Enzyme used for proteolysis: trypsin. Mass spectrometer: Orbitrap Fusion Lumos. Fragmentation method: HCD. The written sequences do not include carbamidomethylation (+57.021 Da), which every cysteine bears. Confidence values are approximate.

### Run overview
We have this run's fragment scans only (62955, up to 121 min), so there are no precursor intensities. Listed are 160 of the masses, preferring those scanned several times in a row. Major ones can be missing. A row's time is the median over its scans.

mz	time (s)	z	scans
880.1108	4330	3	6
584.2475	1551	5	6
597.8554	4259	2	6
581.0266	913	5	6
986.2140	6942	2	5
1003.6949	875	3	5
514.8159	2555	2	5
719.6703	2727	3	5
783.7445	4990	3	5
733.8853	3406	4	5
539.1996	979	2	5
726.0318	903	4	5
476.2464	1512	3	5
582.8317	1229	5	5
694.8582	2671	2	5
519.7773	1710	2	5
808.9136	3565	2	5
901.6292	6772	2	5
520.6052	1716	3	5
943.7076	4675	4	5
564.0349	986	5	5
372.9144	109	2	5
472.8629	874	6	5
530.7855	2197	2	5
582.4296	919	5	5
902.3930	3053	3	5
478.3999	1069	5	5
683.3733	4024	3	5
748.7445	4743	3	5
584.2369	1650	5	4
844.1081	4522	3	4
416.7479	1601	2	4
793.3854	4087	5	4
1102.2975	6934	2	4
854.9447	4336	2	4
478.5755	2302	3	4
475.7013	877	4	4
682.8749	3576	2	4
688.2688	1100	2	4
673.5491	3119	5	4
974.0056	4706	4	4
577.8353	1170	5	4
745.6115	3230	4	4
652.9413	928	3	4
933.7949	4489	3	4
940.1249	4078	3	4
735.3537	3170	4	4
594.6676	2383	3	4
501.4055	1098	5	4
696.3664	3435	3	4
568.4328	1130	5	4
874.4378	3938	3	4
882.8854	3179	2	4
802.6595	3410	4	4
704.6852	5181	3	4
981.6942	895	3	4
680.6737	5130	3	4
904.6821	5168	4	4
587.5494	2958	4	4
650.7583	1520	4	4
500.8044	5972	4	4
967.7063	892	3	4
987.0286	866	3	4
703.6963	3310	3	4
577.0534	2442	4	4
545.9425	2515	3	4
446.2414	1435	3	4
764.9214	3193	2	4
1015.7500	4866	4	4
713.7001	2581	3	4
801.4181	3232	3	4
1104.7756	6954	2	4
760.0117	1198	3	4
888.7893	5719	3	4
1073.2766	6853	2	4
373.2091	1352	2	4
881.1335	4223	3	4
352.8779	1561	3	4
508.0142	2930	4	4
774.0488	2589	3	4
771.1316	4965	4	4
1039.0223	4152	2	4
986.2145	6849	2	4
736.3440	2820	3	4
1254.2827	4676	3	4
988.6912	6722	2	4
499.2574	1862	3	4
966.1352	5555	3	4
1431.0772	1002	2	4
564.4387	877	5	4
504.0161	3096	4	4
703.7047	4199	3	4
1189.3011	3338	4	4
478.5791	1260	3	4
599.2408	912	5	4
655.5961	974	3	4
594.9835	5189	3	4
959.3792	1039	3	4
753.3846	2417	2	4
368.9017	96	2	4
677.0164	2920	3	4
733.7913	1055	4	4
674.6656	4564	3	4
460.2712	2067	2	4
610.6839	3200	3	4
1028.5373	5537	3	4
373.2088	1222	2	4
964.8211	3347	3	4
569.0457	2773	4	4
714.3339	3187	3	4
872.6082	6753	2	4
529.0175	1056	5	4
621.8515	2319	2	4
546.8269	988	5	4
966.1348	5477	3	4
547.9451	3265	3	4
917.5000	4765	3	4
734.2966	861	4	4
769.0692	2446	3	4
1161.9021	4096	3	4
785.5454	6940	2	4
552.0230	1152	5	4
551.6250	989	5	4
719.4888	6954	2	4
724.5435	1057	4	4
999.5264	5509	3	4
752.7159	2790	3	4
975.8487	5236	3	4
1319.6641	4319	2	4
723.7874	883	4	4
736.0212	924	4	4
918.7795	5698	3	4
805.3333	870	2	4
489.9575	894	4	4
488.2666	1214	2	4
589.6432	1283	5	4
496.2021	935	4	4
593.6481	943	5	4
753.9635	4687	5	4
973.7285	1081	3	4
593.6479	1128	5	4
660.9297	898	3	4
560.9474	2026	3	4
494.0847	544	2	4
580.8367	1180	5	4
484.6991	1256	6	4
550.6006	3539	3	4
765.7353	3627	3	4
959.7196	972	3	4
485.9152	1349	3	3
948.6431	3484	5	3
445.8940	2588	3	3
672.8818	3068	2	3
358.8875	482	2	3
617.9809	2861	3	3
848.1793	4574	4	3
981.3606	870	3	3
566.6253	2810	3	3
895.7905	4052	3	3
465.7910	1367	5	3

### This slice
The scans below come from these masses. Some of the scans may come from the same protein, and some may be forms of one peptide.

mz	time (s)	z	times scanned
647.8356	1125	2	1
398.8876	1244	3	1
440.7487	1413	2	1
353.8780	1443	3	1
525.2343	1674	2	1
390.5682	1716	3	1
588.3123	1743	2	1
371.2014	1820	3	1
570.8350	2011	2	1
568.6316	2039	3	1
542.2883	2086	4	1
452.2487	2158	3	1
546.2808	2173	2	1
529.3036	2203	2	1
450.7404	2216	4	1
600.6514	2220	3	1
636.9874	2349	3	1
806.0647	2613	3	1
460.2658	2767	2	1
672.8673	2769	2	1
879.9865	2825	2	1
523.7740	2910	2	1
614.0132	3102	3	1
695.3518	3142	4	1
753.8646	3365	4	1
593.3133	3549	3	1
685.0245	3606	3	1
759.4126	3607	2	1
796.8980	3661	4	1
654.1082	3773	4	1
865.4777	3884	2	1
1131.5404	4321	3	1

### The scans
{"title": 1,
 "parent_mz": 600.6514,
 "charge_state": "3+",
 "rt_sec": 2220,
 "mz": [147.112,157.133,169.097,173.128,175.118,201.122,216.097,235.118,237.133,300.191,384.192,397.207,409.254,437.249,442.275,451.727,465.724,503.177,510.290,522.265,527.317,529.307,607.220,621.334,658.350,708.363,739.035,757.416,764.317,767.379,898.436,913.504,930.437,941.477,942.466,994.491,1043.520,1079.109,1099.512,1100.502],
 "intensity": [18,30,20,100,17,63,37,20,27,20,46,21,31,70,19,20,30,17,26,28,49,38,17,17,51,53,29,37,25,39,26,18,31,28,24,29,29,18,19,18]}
Interpreted peaks: no ion series assigned
Top candidate: no reliable match

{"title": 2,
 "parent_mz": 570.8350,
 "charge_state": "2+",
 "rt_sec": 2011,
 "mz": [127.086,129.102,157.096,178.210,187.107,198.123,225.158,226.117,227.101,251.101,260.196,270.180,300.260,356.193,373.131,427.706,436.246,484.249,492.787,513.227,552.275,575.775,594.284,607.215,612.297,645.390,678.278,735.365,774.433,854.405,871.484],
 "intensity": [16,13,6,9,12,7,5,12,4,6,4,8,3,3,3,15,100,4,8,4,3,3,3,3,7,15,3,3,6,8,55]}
Interpreted peaks: y2+ +LK (260.20) | y6+ (645.39) | y7+ +E (774.43) | y8+ +P (871.48) | y8++ (436.25) | y9++ +I (492.79) | b2+ +GV (157.10) | b3+ +I (270.18) | a2+ (129.10) | internal PE (227.10) | internal PESQA (513.23) | internal PESQAV (612.30)
Top candidate: GVIPESQAVLK
Est. probability: 99%
Runners-up: n/a

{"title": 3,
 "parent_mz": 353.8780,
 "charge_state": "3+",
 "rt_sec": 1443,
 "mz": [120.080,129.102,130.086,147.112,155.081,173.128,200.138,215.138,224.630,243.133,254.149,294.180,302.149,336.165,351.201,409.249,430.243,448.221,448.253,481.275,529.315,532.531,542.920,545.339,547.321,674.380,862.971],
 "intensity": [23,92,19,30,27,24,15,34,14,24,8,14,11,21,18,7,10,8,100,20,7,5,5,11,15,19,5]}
Interpreted peaks: y1+ +K (147.11) | y2+ +F (294.18) | y3+ +G (351.20) | y4+ +P (448.25) | y4++ (224.63) | y5+ +V (547.32) | y8++ +AAK (409.25) | b2+ +IE (243.13) | y1-H2O+ (129.10) | y1-NH3+ (130.09) | y4-H2O+ (430.24) | a2+ (215.14) | internal PG (155.08) | internal AK (200.14) | internal VPG (254.15) | internal PGF (302.15) | immonium F (120.08)
Top candidate: IEAAKVPGFK
Est. probability: 99%
Runners-up: n/a

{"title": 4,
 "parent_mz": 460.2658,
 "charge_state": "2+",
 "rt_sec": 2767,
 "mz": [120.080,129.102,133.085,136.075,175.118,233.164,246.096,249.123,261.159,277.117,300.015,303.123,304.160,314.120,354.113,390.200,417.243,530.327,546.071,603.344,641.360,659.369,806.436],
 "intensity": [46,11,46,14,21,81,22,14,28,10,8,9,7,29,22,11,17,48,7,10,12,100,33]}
Interpreted peaks: y1+ +R (175.12) | y2+ +E (304.16) | y3+ +I (417.24) | y4+ +L (530.33) | y5+ +E (659.37) | y6+ +F (806.44) | b2+ +LF (261.16) | b3+ +E (390.20) | y5-H2O+ (641.36) | a2+ (233.16) | internal FE-CO (249.12) | internal FE (277.12) | immonium F (120.08)
Top candidate: LFELIER
Est. probability: 99%
Runners-up: n/a

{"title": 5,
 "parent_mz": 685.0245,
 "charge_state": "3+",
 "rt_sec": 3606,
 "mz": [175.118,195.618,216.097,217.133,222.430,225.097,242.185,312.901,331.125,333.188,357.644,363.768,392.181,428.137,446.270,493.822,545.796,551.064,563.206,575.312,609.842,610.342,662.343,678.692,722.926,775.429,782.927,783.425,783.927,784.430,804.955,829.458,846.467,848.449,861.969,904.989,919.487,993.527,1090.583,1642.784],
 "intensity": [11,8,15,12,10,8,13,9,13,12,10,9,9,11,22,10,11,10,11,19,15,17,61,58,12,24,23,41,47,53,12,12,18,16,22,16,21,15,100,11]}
Interpreted peaks: no ion series assigned
Top candidate: no confident match

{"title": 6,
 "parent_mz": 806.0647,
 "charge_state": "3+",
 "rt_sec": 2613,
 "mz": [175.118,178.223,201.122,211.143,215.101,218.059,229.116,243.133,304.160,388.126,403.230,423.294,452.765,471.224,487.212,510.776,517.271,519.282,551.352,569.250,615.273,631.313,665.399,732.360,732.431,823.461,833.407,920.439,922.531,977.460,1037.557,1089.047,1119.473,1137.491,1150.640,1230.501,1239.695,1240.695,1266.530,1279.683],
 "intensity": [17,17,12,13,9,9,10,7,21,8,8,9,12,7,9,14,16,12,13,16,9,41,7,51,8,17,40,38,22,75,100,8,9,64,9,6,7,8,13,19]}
Interpreted peaks: y1+ +R (175.12) | y2+ +E (304.16) | y3+ +V (403.23) | y4+ +N (517.27) | y5+ +N (631.31) | y6+ +T (732.36) | y7+ +T (833.41) | y8+ +S (920.44) | y9+ +G (977.46) | y10+ +C (1137.49) | y10++ (569.25) | y11+ +E (1266.53) | b2+ +IP (211.14) | b4+ +LV (423.29) | b5+ +Q (551.35) | b6+ +N (665.40) | b8+ +GT (823.46) | b9+ +V (922.53) | b10+ +D (1037.56) | b11+ +L (1150.64) | b12+ +E (1279.68) | y10-H2O+ (1119.47) | internal TV (201.12) | internal VD (215.10) | internal CG (218.06) | internal DL (229.12) | internal LE (243.13)
Top candidate: IPLVQNGTVDLECGSTTNNVER
Est. probability: 99%
Runners-up: n/a

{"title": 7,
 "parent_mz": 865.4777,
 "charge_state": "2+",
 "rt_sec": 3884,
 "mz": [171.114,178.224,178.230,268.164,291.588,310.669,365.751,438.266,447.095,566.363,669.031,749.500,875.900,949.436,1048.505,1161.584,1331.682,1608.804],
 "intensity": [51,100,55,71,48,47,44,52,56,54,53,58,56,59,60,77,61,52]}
Interpreted peaks: y8+ (949.44) | y9+ +V (1048.51) | y10+ +L (1161.58) | y12+ +AV (1331.68) | b3-H2O+ (268.16)
Top candidate: LTALAVLVNSPFEAER
Est. probability: 90%
Runners-up: n/a

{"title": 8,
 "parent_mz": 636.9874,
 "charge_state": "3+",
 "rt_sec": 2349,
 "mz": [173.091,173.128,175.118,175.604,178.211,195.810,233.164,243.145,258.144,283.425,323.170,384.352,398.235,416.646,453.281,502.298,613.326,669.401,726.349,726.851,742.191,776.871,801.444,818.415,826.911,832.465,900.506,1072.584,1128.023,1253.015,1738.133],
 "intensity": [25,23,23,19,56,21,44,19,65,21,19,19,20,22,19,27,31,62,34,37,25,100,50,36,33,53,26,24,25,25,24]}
Interpreted peaks: y1+ +R (175.12) | y7+ (818.42) | y13++ (726.35) | y14++ +T (776.87) | b3+ +SGL (258.14) | y13++ 13C (726.85)
Top candidate: SGLVTGGEDFKEQAAMLR
Est. probability: 90%
Runners-up: n/a

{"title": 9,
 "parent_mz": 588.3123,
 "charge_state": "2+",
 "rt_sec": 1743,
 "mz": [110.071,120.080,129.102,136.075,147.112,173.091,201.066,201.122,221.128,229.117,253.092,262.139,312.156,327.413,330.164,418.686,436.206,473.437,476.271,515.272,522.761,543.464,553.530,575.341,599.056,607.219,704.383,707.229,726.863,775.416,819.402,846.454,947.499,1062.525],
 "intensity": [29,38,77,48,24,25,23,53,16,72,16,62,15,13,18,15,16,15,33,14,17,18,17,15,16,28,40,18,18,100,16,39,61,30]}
Interpreted peaks: y1+ +K (147.11) | y2+ +D (262.14) | y4+ +TL (476.27) | y5+ +V (575.34) | y6+ +E (704.38) | y7+ +A (775.42) | y8+ +A (846.45) | y9+ +T (947.50) | y10+ +D (1062.53) | b2+ +ID (229.12) | b3+ +T (330.16) | y1-H2O+ (129.10) | y10-H2O++ (522.76) | b3-H2O+ (312.16) | a2+ (201.12) | internal TA (173.09)
Top candidate: IDTAAEVTLDK
Est. probability: 99%
Runners-up: n/a

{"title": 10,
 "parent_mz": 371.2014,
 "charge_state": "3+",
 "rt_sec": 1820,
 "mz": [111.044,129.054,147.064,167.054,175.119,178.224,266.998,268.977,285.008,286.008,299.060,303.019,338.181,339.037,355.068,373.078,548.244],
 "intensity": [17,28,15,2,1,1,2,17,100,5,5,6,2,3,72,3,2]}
Interpreted peaks: y1+ +R (175.12) | y2+ +Y (338.18) | b4+ (548.24)
Top candidate: FREDLLYR
Est. probability: 90%
Runners-up: n/a

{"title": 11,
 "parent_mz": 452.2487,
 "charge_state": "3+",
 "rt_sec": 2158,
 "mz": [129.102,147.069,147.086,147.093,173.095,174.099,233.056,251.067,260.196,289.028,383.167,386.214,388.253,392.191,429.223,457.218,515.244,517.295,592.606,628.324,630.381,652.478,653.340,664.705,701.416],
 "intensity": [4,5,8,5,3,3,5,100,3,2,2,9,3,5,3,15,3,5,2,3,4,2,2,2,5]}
Interpreted peaks: y3+ +PNR (386.21) | b5+ (515.24) | b6+ +L (628.32)
Top candidate: DGDKVLIDIPNR
Est. probability: 45%
Runners-up: n/a
Looks chimeric with: HVGYPVALEGALK, charge 3, m/z 451.92; its peaks: y2+ (260.20) | y4+ (388.25) | b4+ (457.22) | y5+ (517.30) | y6+ (630.38) | b6+ (653.34) | y7+ (701.42)

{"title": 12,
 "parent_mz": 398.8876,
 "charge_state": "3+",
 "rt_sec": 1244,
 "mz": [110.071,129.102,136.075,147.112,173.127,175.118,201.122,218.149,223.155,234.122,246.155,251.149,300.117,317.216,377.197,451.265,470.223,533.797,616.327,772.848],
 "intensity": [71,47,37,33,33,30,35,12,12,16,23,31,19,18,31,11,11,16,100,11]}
Interpreted peaks: y1+ +K (147.11) | y2+ +A (218.15) | y3+ +V (317.22) | y6+ +PSD (616.33) | y7++ +H (377.20) | y10++ +SLL (533.80) | y1-H2O+ (129.10) | y2-NH3+ (201.12) | internal LH-CO (223.16) | internal LH (251.15) | internal PSD (300.12) | internal SLLH (451.27) | internal PSDVA (470.22) | immonium H (110.07)
Top candidate: GASLLHPSDVAK
Est. probability: 98%
Runners-up: n/a

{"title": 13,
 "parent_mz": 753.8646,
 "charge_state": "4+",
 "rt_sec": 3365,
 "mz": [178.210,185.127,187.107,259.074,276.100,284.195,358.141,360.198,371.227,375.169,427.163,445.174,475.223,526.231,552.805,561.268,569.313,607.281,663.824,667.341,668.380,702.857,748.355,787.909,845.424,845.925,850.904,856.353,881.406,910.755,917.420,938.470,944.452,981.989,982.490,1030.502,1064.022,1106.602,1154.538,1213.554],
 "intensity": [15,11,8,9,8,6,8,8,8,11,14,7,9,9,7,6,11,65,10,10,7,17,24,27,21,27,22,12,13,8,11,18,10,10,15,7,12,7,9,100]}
Interpreted peaks: y5+ (569.31) | y6+ +V (668.38) | y9++ +WHL (552.81) | y11++ +ND (667.34) | y12++ +A (702.86) | y14++ +GL (787.91) | y15++ +D (845.42) | y23+++ (881.41) | b2+ +IA (185.13) | b3+ +V (284.20) | b4+ +S (371.23) | b22-H2O++ (1213.55) | y15++ 13C (845.93)
Top candidate: IAVSPM[Oxidation]CQYSAVDGLANDWHLVHLGSR
Est. probability: 90%
Runners-up: n/a
Looks chimeric with: QM[Oxidation]VSVATAMIPFLEHDDANR, charge 3, m/z 754.36; its peaks: b2+ (276.10) | y3+ (360.20) | b3+ (375.17) | y4+ (475.22) | b5+ (561.27) | y7+ (856.35)

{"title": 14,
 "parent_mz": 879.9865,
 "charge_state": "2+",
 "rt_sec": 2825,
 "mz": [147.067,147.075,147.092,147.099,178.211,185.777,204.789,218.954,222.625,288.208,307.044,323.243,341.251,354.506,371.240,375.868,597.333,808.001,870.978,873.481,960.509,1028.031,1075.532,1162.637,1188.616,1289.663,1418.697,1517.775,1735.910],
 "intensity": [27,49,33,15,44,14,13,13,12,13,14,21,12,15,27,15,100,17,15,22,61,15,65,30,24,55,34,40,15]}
Interpreted peaks: y3+ +PVR (371.24) | y5+ +PE (597.33) | y7+ +YI (873.48) | y8+ +S (960.51) | y9+ +D (1075.53) | y10+ +L (1188.62) | y11+ +T (1289.66) | y12+ +E (1418.70) | y13+ +V (1517.78) | b3+ +KLV (341.25) | b10+ (1162.64) | b3-H2O+ (323.24) | p-H2O++ (870.98)
Top candidate: KLVETLDSYIPEPVR
Est. probability: 99%
Runners-up: n/a

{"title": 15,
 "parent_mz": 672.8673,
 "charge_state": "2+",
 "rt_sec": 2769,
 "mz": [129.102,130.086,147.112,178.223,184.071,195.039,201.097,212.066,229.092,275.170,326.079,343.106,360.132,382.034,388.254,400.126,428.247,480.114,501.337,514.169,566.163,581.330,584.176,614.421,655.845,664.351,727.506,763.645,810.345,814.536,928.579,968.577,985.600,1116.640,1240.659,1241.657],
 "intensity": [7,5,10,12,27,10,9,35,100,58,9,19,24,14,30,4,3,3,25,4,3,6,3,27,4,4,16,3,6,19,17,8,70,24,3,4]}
Interpreted peaks: y1+ +K (147.11) | y3+ +GA (275.17) | y4+ +I (388.25) | y5+ +L (501.34) | y6+ +L (614.42) | y7+ +L (727.51) | y8+ +S (814.54) | y9+ +N (928.58) | y10+ +G (985.60) | y11+ +M (1116.64) | b2+ +NN (229.09) | b3+ +M (360.13) | y1-H2O+ (129.10) | y1-NH3+ (130.09) | y10-NH3+ (968.58) | b2-NH3+ (212.07) | b3-NH3+ (343.11) | b4-NH3+ (400.13) | b5-NH3+ (514.17) | a2+ (201.10) | p-NH3++ (664.35) | internal NSLL (428.25)
Top candidate: NNMGNSLLLIGAK
Est. probability: 99%
Runners-up: n/a

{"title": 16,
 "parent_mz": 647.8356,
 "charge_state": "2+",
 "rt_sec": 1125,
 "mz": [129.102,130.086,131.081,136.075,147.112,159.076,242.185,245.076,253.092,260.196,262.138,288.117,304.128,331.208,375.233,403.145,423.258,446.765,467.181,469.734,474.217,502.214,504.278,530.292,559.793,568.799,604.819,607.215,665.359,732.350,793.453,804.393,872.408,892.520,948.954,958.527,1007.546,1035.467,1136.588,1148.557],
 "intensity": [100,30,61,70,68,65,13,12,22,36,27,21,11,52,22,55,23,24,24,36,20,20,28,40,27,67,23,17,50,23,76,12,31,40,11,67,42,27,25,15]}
Interpreted peaks: y1+ +K (147.11) | y2+ +I (260.20) | y6+ (793.45) | b5+ (502.21) | b9+ (1035.47) | b10+ +I (1148.56) | y1-H2O+ (129.10) | y1-NH3+ (130.09) | y2-H2O+ (242.19) | y5-NH3++ (331.21) | a5+ (474.22) | immonium Y (136.08)
Top candidate: GDLSEDVYRIK
Est. probability: 50%
Runners-up: n/a

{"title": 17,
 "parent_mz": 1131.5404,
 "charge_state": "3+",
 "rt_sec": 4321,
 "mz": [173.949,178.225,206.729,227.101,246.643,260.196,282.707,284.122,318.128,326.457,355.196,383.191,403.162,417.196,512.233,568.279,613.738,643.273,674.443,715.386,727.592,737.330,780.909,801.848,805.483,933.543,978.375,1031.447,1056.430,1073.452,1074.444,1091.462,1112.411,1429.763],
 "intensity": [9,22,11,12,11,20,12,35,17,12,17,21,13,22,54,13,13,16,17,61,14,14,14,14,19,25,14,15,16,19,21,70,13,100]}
Interpreted peaks: y2+ +IK (260.20) | y6+ (674.44) | y7+ +M (805.48) | y8+ +Q (933.54) | y13+ (1429.76) | y13++ (715.39) | y14++ +M (780.91) | b3+ +TTD (318.13) | b4+ +V (417.20) | b9+ (978.38) | b10+ +L (1091.46) | b10-H2O+ (1073.45) | b10-NH3+ (1074.44) | internal PE (227.10) | internal PEG (284.12) | internal PEGV (383.19) | internal CEL (403.16) | internal PEGVE (512.23) | internal PEGVEM (643.27)
Top candidate: TTDVTGNCELPEGVEMVMPGDNIQMTVTLIK
Est. probability: 90%
Runners-up: n/a

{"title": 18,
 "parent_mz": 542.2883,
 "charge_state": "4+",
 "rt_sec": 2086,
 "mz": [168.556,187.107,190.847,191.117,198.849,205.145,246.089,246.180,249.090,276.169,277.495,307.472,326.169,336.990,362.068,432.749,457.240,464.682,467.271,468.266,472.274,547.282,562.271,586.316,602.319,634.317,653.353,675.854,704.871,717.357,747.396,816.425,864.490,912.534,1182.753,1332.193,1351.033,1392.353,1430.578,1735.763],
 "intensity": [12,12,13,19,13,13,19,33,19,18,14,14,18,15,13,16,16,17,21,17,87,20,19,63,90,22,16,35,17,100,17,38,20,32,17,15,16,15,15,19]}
Interpreted peaks: y2+ +VK (246.18) | y4+ +PE (472.27) | y5+ +N (586.32) | y6+ +M (717.36) | y7+ +V (816.43) | b2+ +FK (276.17) | b5+ +AEA (547.28) | b6+ +S (634.32) | b7+ +L (747.40) | b11++ (602.32) | b12++ +F (675.85) | internal MN (246.09) | internal PEV (326.17) | internal KEQA (457.24)
Top candidate: FKAEASLKEQAFVMNPEVK
Est. probability: 99%
Runners-up: n/a

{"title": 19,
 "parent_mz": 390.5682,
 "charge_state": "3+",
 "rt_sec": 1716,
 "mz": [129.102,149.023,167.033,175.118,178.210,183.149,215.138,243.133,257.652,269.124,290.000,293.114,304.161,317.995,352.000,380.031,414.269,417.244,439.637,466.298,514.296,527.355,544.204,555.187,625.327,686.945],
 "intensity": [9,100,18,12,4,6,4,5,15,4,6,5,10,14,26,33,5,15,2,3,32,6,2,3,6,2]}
Interpreted peaks: y1+ +R (175.12) | y2+ +E (304.16) | y3+ +L (417.24) | y4+ +P (514.30) | y4++ (257.65) | b4+ (414.27) | b5+ +L (527.36) | y5-H2O+ (625.33)
Top candidate: AKITLEPLER
Est. probability: 99%
Runners-up: n/a

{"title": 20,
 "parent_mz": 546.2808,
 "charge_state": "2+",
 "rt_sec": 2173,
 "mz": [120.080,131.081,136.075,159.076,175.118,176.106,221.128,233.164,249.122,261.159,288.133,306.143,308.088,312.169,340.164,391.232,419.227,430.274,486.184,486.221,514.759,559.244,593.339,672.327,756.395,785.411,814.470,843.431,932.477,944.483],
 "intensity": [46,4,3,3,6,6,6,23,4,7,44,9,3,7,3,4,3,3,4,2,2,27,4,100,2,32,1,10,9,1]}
Interpreted peaks: y1+ +R (175.12) | y4+ +AAL (430.27) | y5+ +Y (593.34) | y6+ +Y (756.40) | y7+ +S (843.43) | y8+ +T (944.48) | b2+ +FT (249.12) | a2+ (221.13) | internal YAA (306.14) | internal YAAL (419.23) | immonium F (120.08) | immonium Y (136.08)
Top candidate: FTSYYAALR
Est. probability: 99%
Runners-up: n/a

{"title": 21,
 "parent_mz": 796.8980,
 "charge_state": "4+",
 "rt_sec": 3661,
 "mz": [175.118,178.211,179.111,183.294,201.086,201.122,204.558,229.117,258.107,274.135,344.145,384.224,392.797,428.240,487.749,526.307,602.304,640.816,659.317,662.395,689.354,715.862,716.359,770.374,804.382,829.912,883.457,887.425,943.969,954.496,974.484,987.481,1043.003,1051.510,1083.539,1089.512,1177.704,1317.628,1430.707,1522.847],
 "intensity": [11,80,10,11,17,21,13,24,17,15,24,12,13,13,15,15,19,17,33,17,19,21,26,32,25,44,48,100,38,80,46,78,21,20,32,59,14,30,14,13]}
Interpreted peaks: y6+ (689.35) | y7+ +D (804.38) | y9+ +GI (974.48) | y9++ (487.75) | y10+ +D (1089.51) | y12+ +DI (1317.63) | y12++ (659.32) | y13+ +L (1430.71) | y13++ (715.86) | y15++ +DL (829.91) | y16++ +D (887.43) | y17++ +I (943.97) | y18++ +S (987.48) | y19++ +Q (1051.51) | b5+ (526.31) | b7+ +ED (770.37) | b8+ +L (883.46) | b9+ +A (954.50) | b10+ +E (1083.54) | y19-NH3++ (1043.00) | b12-H2O++ (640.82) | internal AE (201.09) | internal SI (201.12) | internal DL (229.12) | internal EQ (258.11) | internal IDD (344.15) | y13++ 13C (716.36)
Top candidate: GVVNREDLAEQSIDDLLDIDGIDEERAGK
Est. probability: 99%
Runners-up: n/a

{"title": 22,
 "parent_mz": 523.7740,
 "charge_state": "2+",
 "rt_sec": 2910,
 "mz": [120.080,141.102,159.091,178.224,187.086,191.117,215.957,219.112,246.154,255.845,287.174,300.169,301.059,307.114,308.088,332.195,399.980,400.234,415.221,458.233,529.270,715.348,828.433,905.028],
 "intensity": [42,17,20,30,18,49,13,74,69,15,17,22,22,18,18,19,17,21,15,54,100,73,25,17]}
Interpreted peaks: y2+ +AR (246.15) | y4+ +PD (458.23) | y5+ +A (529.27) | y6+ +W (715.35) | y7+ +L (828.43) | b2+ +FA (219.11) | b3+ +L (332.20) | a2+ (191.12) | internal LW (300.17) | immonium F (120.08) | immonium W (159.09)
Top candidate: FALWAPDAR
Est. probability: 99%
Runners-up: n/a

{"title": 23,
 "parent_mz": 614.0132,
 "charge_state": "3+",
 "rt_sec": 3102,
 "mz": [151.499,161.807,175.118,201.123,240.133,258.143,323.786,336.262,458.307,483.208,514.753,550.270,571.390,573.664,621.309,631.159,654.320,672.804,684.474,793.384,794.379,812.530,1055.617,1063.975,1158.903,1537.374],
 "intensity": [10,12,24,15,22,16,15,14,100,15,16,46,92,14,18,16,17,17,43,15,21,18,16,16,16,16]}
Interpreted peaks: y1+ +R (175.12) | y4+ +GLL (458.31) | y5+ +L (571.39) | y6+ +L (684.47) | y7+ +Q (812.53) | y9+ +NE (1055.62) | b2+ +EK (258.14) | b9++ (514.75) | b2-H2O+ (240.13) | b6-H2O+ (654.32)
Top candidate: EKSAQQLNEQLLGLLR
Est. probability: 90%
Runners-up: n/a

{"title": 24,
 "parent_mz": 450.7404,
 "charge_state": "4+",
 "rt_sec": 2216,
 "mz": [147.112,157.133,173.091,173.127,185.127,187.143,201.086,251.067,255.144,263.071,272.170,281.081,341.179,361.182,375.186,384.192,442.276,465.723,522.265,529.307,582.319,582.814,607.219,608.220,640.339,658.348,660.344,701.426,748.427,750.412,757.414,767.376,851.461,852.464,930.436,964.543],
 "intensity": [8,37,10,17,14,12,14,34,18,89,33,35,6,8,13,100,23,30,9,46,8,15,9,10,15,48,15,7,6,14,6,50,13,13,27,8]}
Interpreted peaks: no ion series assigned
Top candidate: no reliable match

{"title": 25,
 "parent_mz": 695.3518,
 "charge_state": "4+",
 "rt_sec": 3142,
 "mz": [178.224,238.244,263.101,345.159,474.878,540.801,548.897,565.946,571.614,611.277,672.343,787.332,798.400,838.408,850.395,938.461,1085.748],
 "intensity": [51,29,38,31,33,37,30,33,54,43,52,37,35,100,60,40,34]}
Interpreted peaks: y5+ (611.28) | y7+ +NL (838.41) | y15+++ (571.61) | b2+ +FD (263.10) | b8+ (938.46) | b15++ (850.40)
Top candidate: FDFDKSVVKPNSYGDIKNLADFMK
Est. probability: 90%
Runners-up: n/a

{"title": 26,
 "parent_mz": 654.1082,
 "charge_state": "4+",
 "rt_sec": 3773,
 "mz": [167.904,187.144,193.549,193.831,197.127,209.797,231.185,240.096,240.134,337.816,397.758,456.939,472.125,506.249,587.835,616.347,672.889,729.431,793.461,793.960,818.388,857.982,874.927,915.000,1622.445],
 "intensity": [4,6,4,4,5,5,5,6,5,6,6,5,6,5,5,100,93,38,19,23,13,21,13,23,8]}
Interpreted peaks: y9++ (587.84) | y10++ +G (616.35) | y11++ +L (672.89) | y12++ +L (729.43) | y13++ +Q (793.46) | y14++ +E (857.98) | y15++ +N (915.00) | b2-H2O+ (240.13) | y13++ 13C (793.96)
Top candidate: EKSAQQLNEQLLGLLRDQFNLR
Est. probability: 90%
Runners-up: n/a

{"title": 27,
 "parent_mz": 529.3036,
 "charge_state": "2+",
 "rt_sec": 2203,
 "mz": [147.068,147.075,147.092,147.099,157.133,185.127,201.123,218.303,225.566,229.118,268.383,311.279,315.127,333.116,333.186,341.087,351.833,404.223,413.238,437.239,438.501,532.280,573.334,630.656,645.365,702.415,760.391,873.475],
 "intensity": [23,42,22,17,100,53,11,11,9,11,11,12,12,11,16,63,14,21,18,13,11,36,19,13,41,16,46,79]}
Interpreted peaks: y3+ +ASR (333.19) | y4+ +A (404.22) | y5+ +Q (532.28) | y6+ +L (645.37) | y7+ +D (760.39) | y8+ +L (873.48) | y8++ (437.24) | b2+ +AI (185.13) | b4+ +LD (413.24) | a2+ (157.13) | internal LD-CO (201.12) | internal LD (229.12)
Top candidate: AILDLQAASR
Est. probability: 99%
Runners-up: n/a

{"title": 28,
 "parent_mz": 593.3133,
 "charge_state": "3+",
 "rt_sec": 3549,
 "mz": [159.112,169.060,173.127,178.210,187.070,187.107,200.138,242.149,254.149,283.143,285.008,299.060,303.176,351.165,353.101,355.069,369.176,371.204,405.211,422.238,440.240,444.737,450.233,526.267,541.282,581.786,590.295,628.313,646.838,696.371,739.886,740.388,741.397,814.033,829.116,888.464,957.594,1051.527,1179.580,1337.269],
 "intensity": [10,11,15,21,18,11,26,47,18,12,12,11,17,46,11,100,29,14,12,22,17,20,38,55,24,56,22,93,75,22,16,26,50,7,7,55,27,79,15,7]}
Interpreted peaks: y3+ +GAR (303.18) | y5+ +TH (541.28) | y6+ +S (628.31) | y7+ +I (741.40) | y7++ (371.20) | y8+ +F (888.46) | y8++ (444.74) | y9+ +Y (1051.53) | y9++ (526.27) | y10+ +Q (1179.58) | y10++ (590.30) | y11++ +L (646.84) | y12++ +V (696.37) | y13++ +S (739.89) | b2+ +EG (187.07) | y10-NH3++ (581.79) | b2-H2O+ (169.06) | b4-H2O+ (369.18) | internal SV-CO (159.11) | internal SV (187.11) | internal LQ (242.15) | internal LQY (405.21) | y13++ 13C (740.39)
Top candidate: EGLSVLQYFISTHGAR
Est. probability: 99%
Runners-up: n/a

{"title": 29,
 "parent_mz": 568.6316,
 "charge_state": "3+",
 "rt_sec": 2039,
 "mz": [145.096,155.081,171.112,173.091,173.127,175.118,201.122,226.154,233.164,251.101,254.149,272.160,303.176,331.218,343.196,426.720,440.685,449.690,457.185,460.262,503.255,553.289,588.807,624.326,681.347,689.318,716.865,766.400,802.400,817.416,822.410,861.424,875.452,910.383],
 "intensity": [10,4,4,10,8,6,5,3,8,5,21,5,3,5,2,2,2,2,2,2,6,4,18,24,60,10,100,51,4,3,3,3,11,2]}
Interpreted peaks: y1+ +R (175.12) | y2+ +R (331.22) | y3+ +E (460.26) | y9++ (553.29) | y10++ +A (588.81) | y11++ +A (624.33) | y12++ +N (681.35) | y13++ +A (716.87) | y14++ +V (766.40) | b2+ +AT (173.09) | b3+ +V (272.16) | b4+ +A (343.20) | y7-NH3+ (861.42) | b2-H2O+ (155.08) | b3-H2O+ (254.15) | a2+ (145.10) | internal VA (171.11) | internal TV-CO (173.13) | internal TV (201.12)
Top candidate: ATVANAANLAAFEERR
Est. probability: 99%
Runners-up: n/a

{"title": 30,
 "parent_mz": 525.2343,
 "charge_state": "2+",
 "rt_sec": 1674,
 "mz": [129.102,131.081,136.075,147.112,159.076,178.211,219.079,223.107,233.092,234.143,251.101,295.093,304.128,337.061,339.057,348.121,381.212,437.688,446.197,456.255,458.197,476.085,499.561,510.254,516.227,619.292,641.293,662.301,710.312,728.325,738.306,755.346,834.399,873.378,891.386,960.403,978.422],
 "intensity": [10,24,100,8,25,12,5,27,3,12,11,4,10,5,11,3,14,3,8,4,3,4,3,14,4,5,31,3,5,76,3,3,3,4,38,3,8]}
Interpreted peaks: y1+ +K (147.11) | y2+ +S (234.14) | y3+ +F (381.21) | y4+ +E (510.25) | y5+ +M (641.29) | y6+ +S (728.33) | y7+ +Y (891.39) | y7++ (446.20) | y8+ +S (978.42) | b2+ +AS (159.08) | y1-H2O+ (129.10) | y6-H2O+ (710.31) | y7-H2O+ (873.38) | y7-NH3++ (437.69) | y8-H2O+ (960.40) | b3-H2O+ (304.13) | a2+ (131.08) | p-H2O++ (516.23) | internal SM (219.08) | internal SY-CO (223.11) | internal SY-H2O (233.09) | internal SY (251.10) | internal SME (348.12) | immonium Y (136.08)
Top candidate: ASYSMEFSK
Est. probability: 99%
Runners-up: n/a

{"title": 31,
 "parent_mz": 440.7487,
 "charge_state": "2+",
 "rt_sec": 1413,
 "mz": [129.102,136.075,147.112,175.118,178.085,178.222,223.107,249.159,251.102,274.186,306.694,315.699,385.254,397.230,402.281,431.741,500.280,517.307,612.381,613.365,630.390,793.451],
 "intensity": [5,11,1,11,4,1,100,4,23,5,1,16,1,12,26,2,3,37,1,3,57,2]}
Interpreted peaks: y1+ +R (175.12) | y5+ (517.31) | y6+ +L (630.39) | y6++ (315.70) | y7+ +Y (793.45) | y7++ (397.23) | b2+ +SY (251.10) | y5-NH3+ (500.28) | y6-H2O+ (612.38) | y6-NH3+ (613.37) | y6-H2O++ (306.69) | a2+ (223.11) | p-H2O++ (431.74) | immonium Y (136.08)
Top candidate: SYLSAIAR
Est. probability: 80%
Runners-up: n/a

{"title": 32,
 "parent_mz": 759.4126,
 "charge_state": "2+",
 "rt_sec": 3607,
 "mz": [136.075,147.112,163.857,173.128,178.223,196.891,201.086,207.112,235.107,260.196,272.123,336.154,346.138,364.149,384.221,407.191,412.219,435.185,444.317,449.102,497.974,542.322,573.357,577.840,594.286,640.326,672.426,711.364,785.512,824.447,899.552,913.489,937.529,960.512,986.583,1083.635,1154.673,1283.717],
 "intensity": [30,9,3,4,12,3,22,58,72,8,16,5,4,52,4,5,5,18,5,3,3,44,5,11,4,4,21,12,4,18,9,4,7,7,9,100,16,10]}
Interpreted peaks: no ion series assigned
Top candidate: unidentified

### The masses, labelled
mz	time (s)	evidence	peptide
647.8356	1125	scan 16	GDLSEDVYRIK (uncertain)
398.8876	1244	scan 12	GASLLHPSDVAK
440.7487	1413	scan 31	SYLSAIAR (uncertain)
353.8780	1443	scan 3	IEAAKVPGFK
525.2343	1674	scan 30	ASYSMEFSK
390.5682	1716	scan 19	AKITLEPLER
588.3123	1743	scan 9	IDTAAEVTLDK
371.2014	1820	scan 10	FREDLLYR
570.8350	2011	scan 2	GVIPESQAVLK
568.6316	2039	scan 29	ATVANAANLAAFEERR
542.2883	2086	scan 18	FKAEASLKEQAFVMNPEVK
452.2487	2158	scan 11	DGDKVLIDIPNR (only a guess)
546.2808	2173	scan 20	FTSYYAALR
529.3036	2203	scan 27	AILDLQAASR
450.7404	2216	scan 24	unknown
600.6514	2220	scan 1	unknown
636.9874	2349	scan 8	SGLVTGGEDFKEQAAMLR
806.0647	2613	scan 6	IPLVQNGTVDLECGSTTNNVER
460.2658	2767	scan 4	LFELIER
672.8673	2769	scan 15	NNMGNSLLLIGAK
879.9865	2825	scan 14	KLVETLDSYIPEPVR
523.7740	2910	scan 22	FALWAPDAR
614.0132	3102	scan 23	EKSAQQLNEQLLGLLR
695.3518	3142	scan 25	FDFDKSVVKPNSYGDIKNLADFMK
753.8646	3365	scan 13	IAVSPM[Oxidation]CQYSAVDGLANDWHLVHLGSR
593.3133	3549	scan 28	EGLSVLQYFISTHGAR
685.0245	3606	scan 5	unknown
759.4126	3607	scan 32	unknown
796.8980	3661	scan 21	GVVNREDLAEQSIDDLLDIDGIDEERAGK
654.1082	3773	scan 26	EKSAQQLNEQLLGLLRDQFNLR
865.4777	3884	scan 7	LTALAVLVNSPFEAER
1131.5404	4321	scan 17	TTDVTGNCELPEGVEMVMPGDNIQMTVTLIK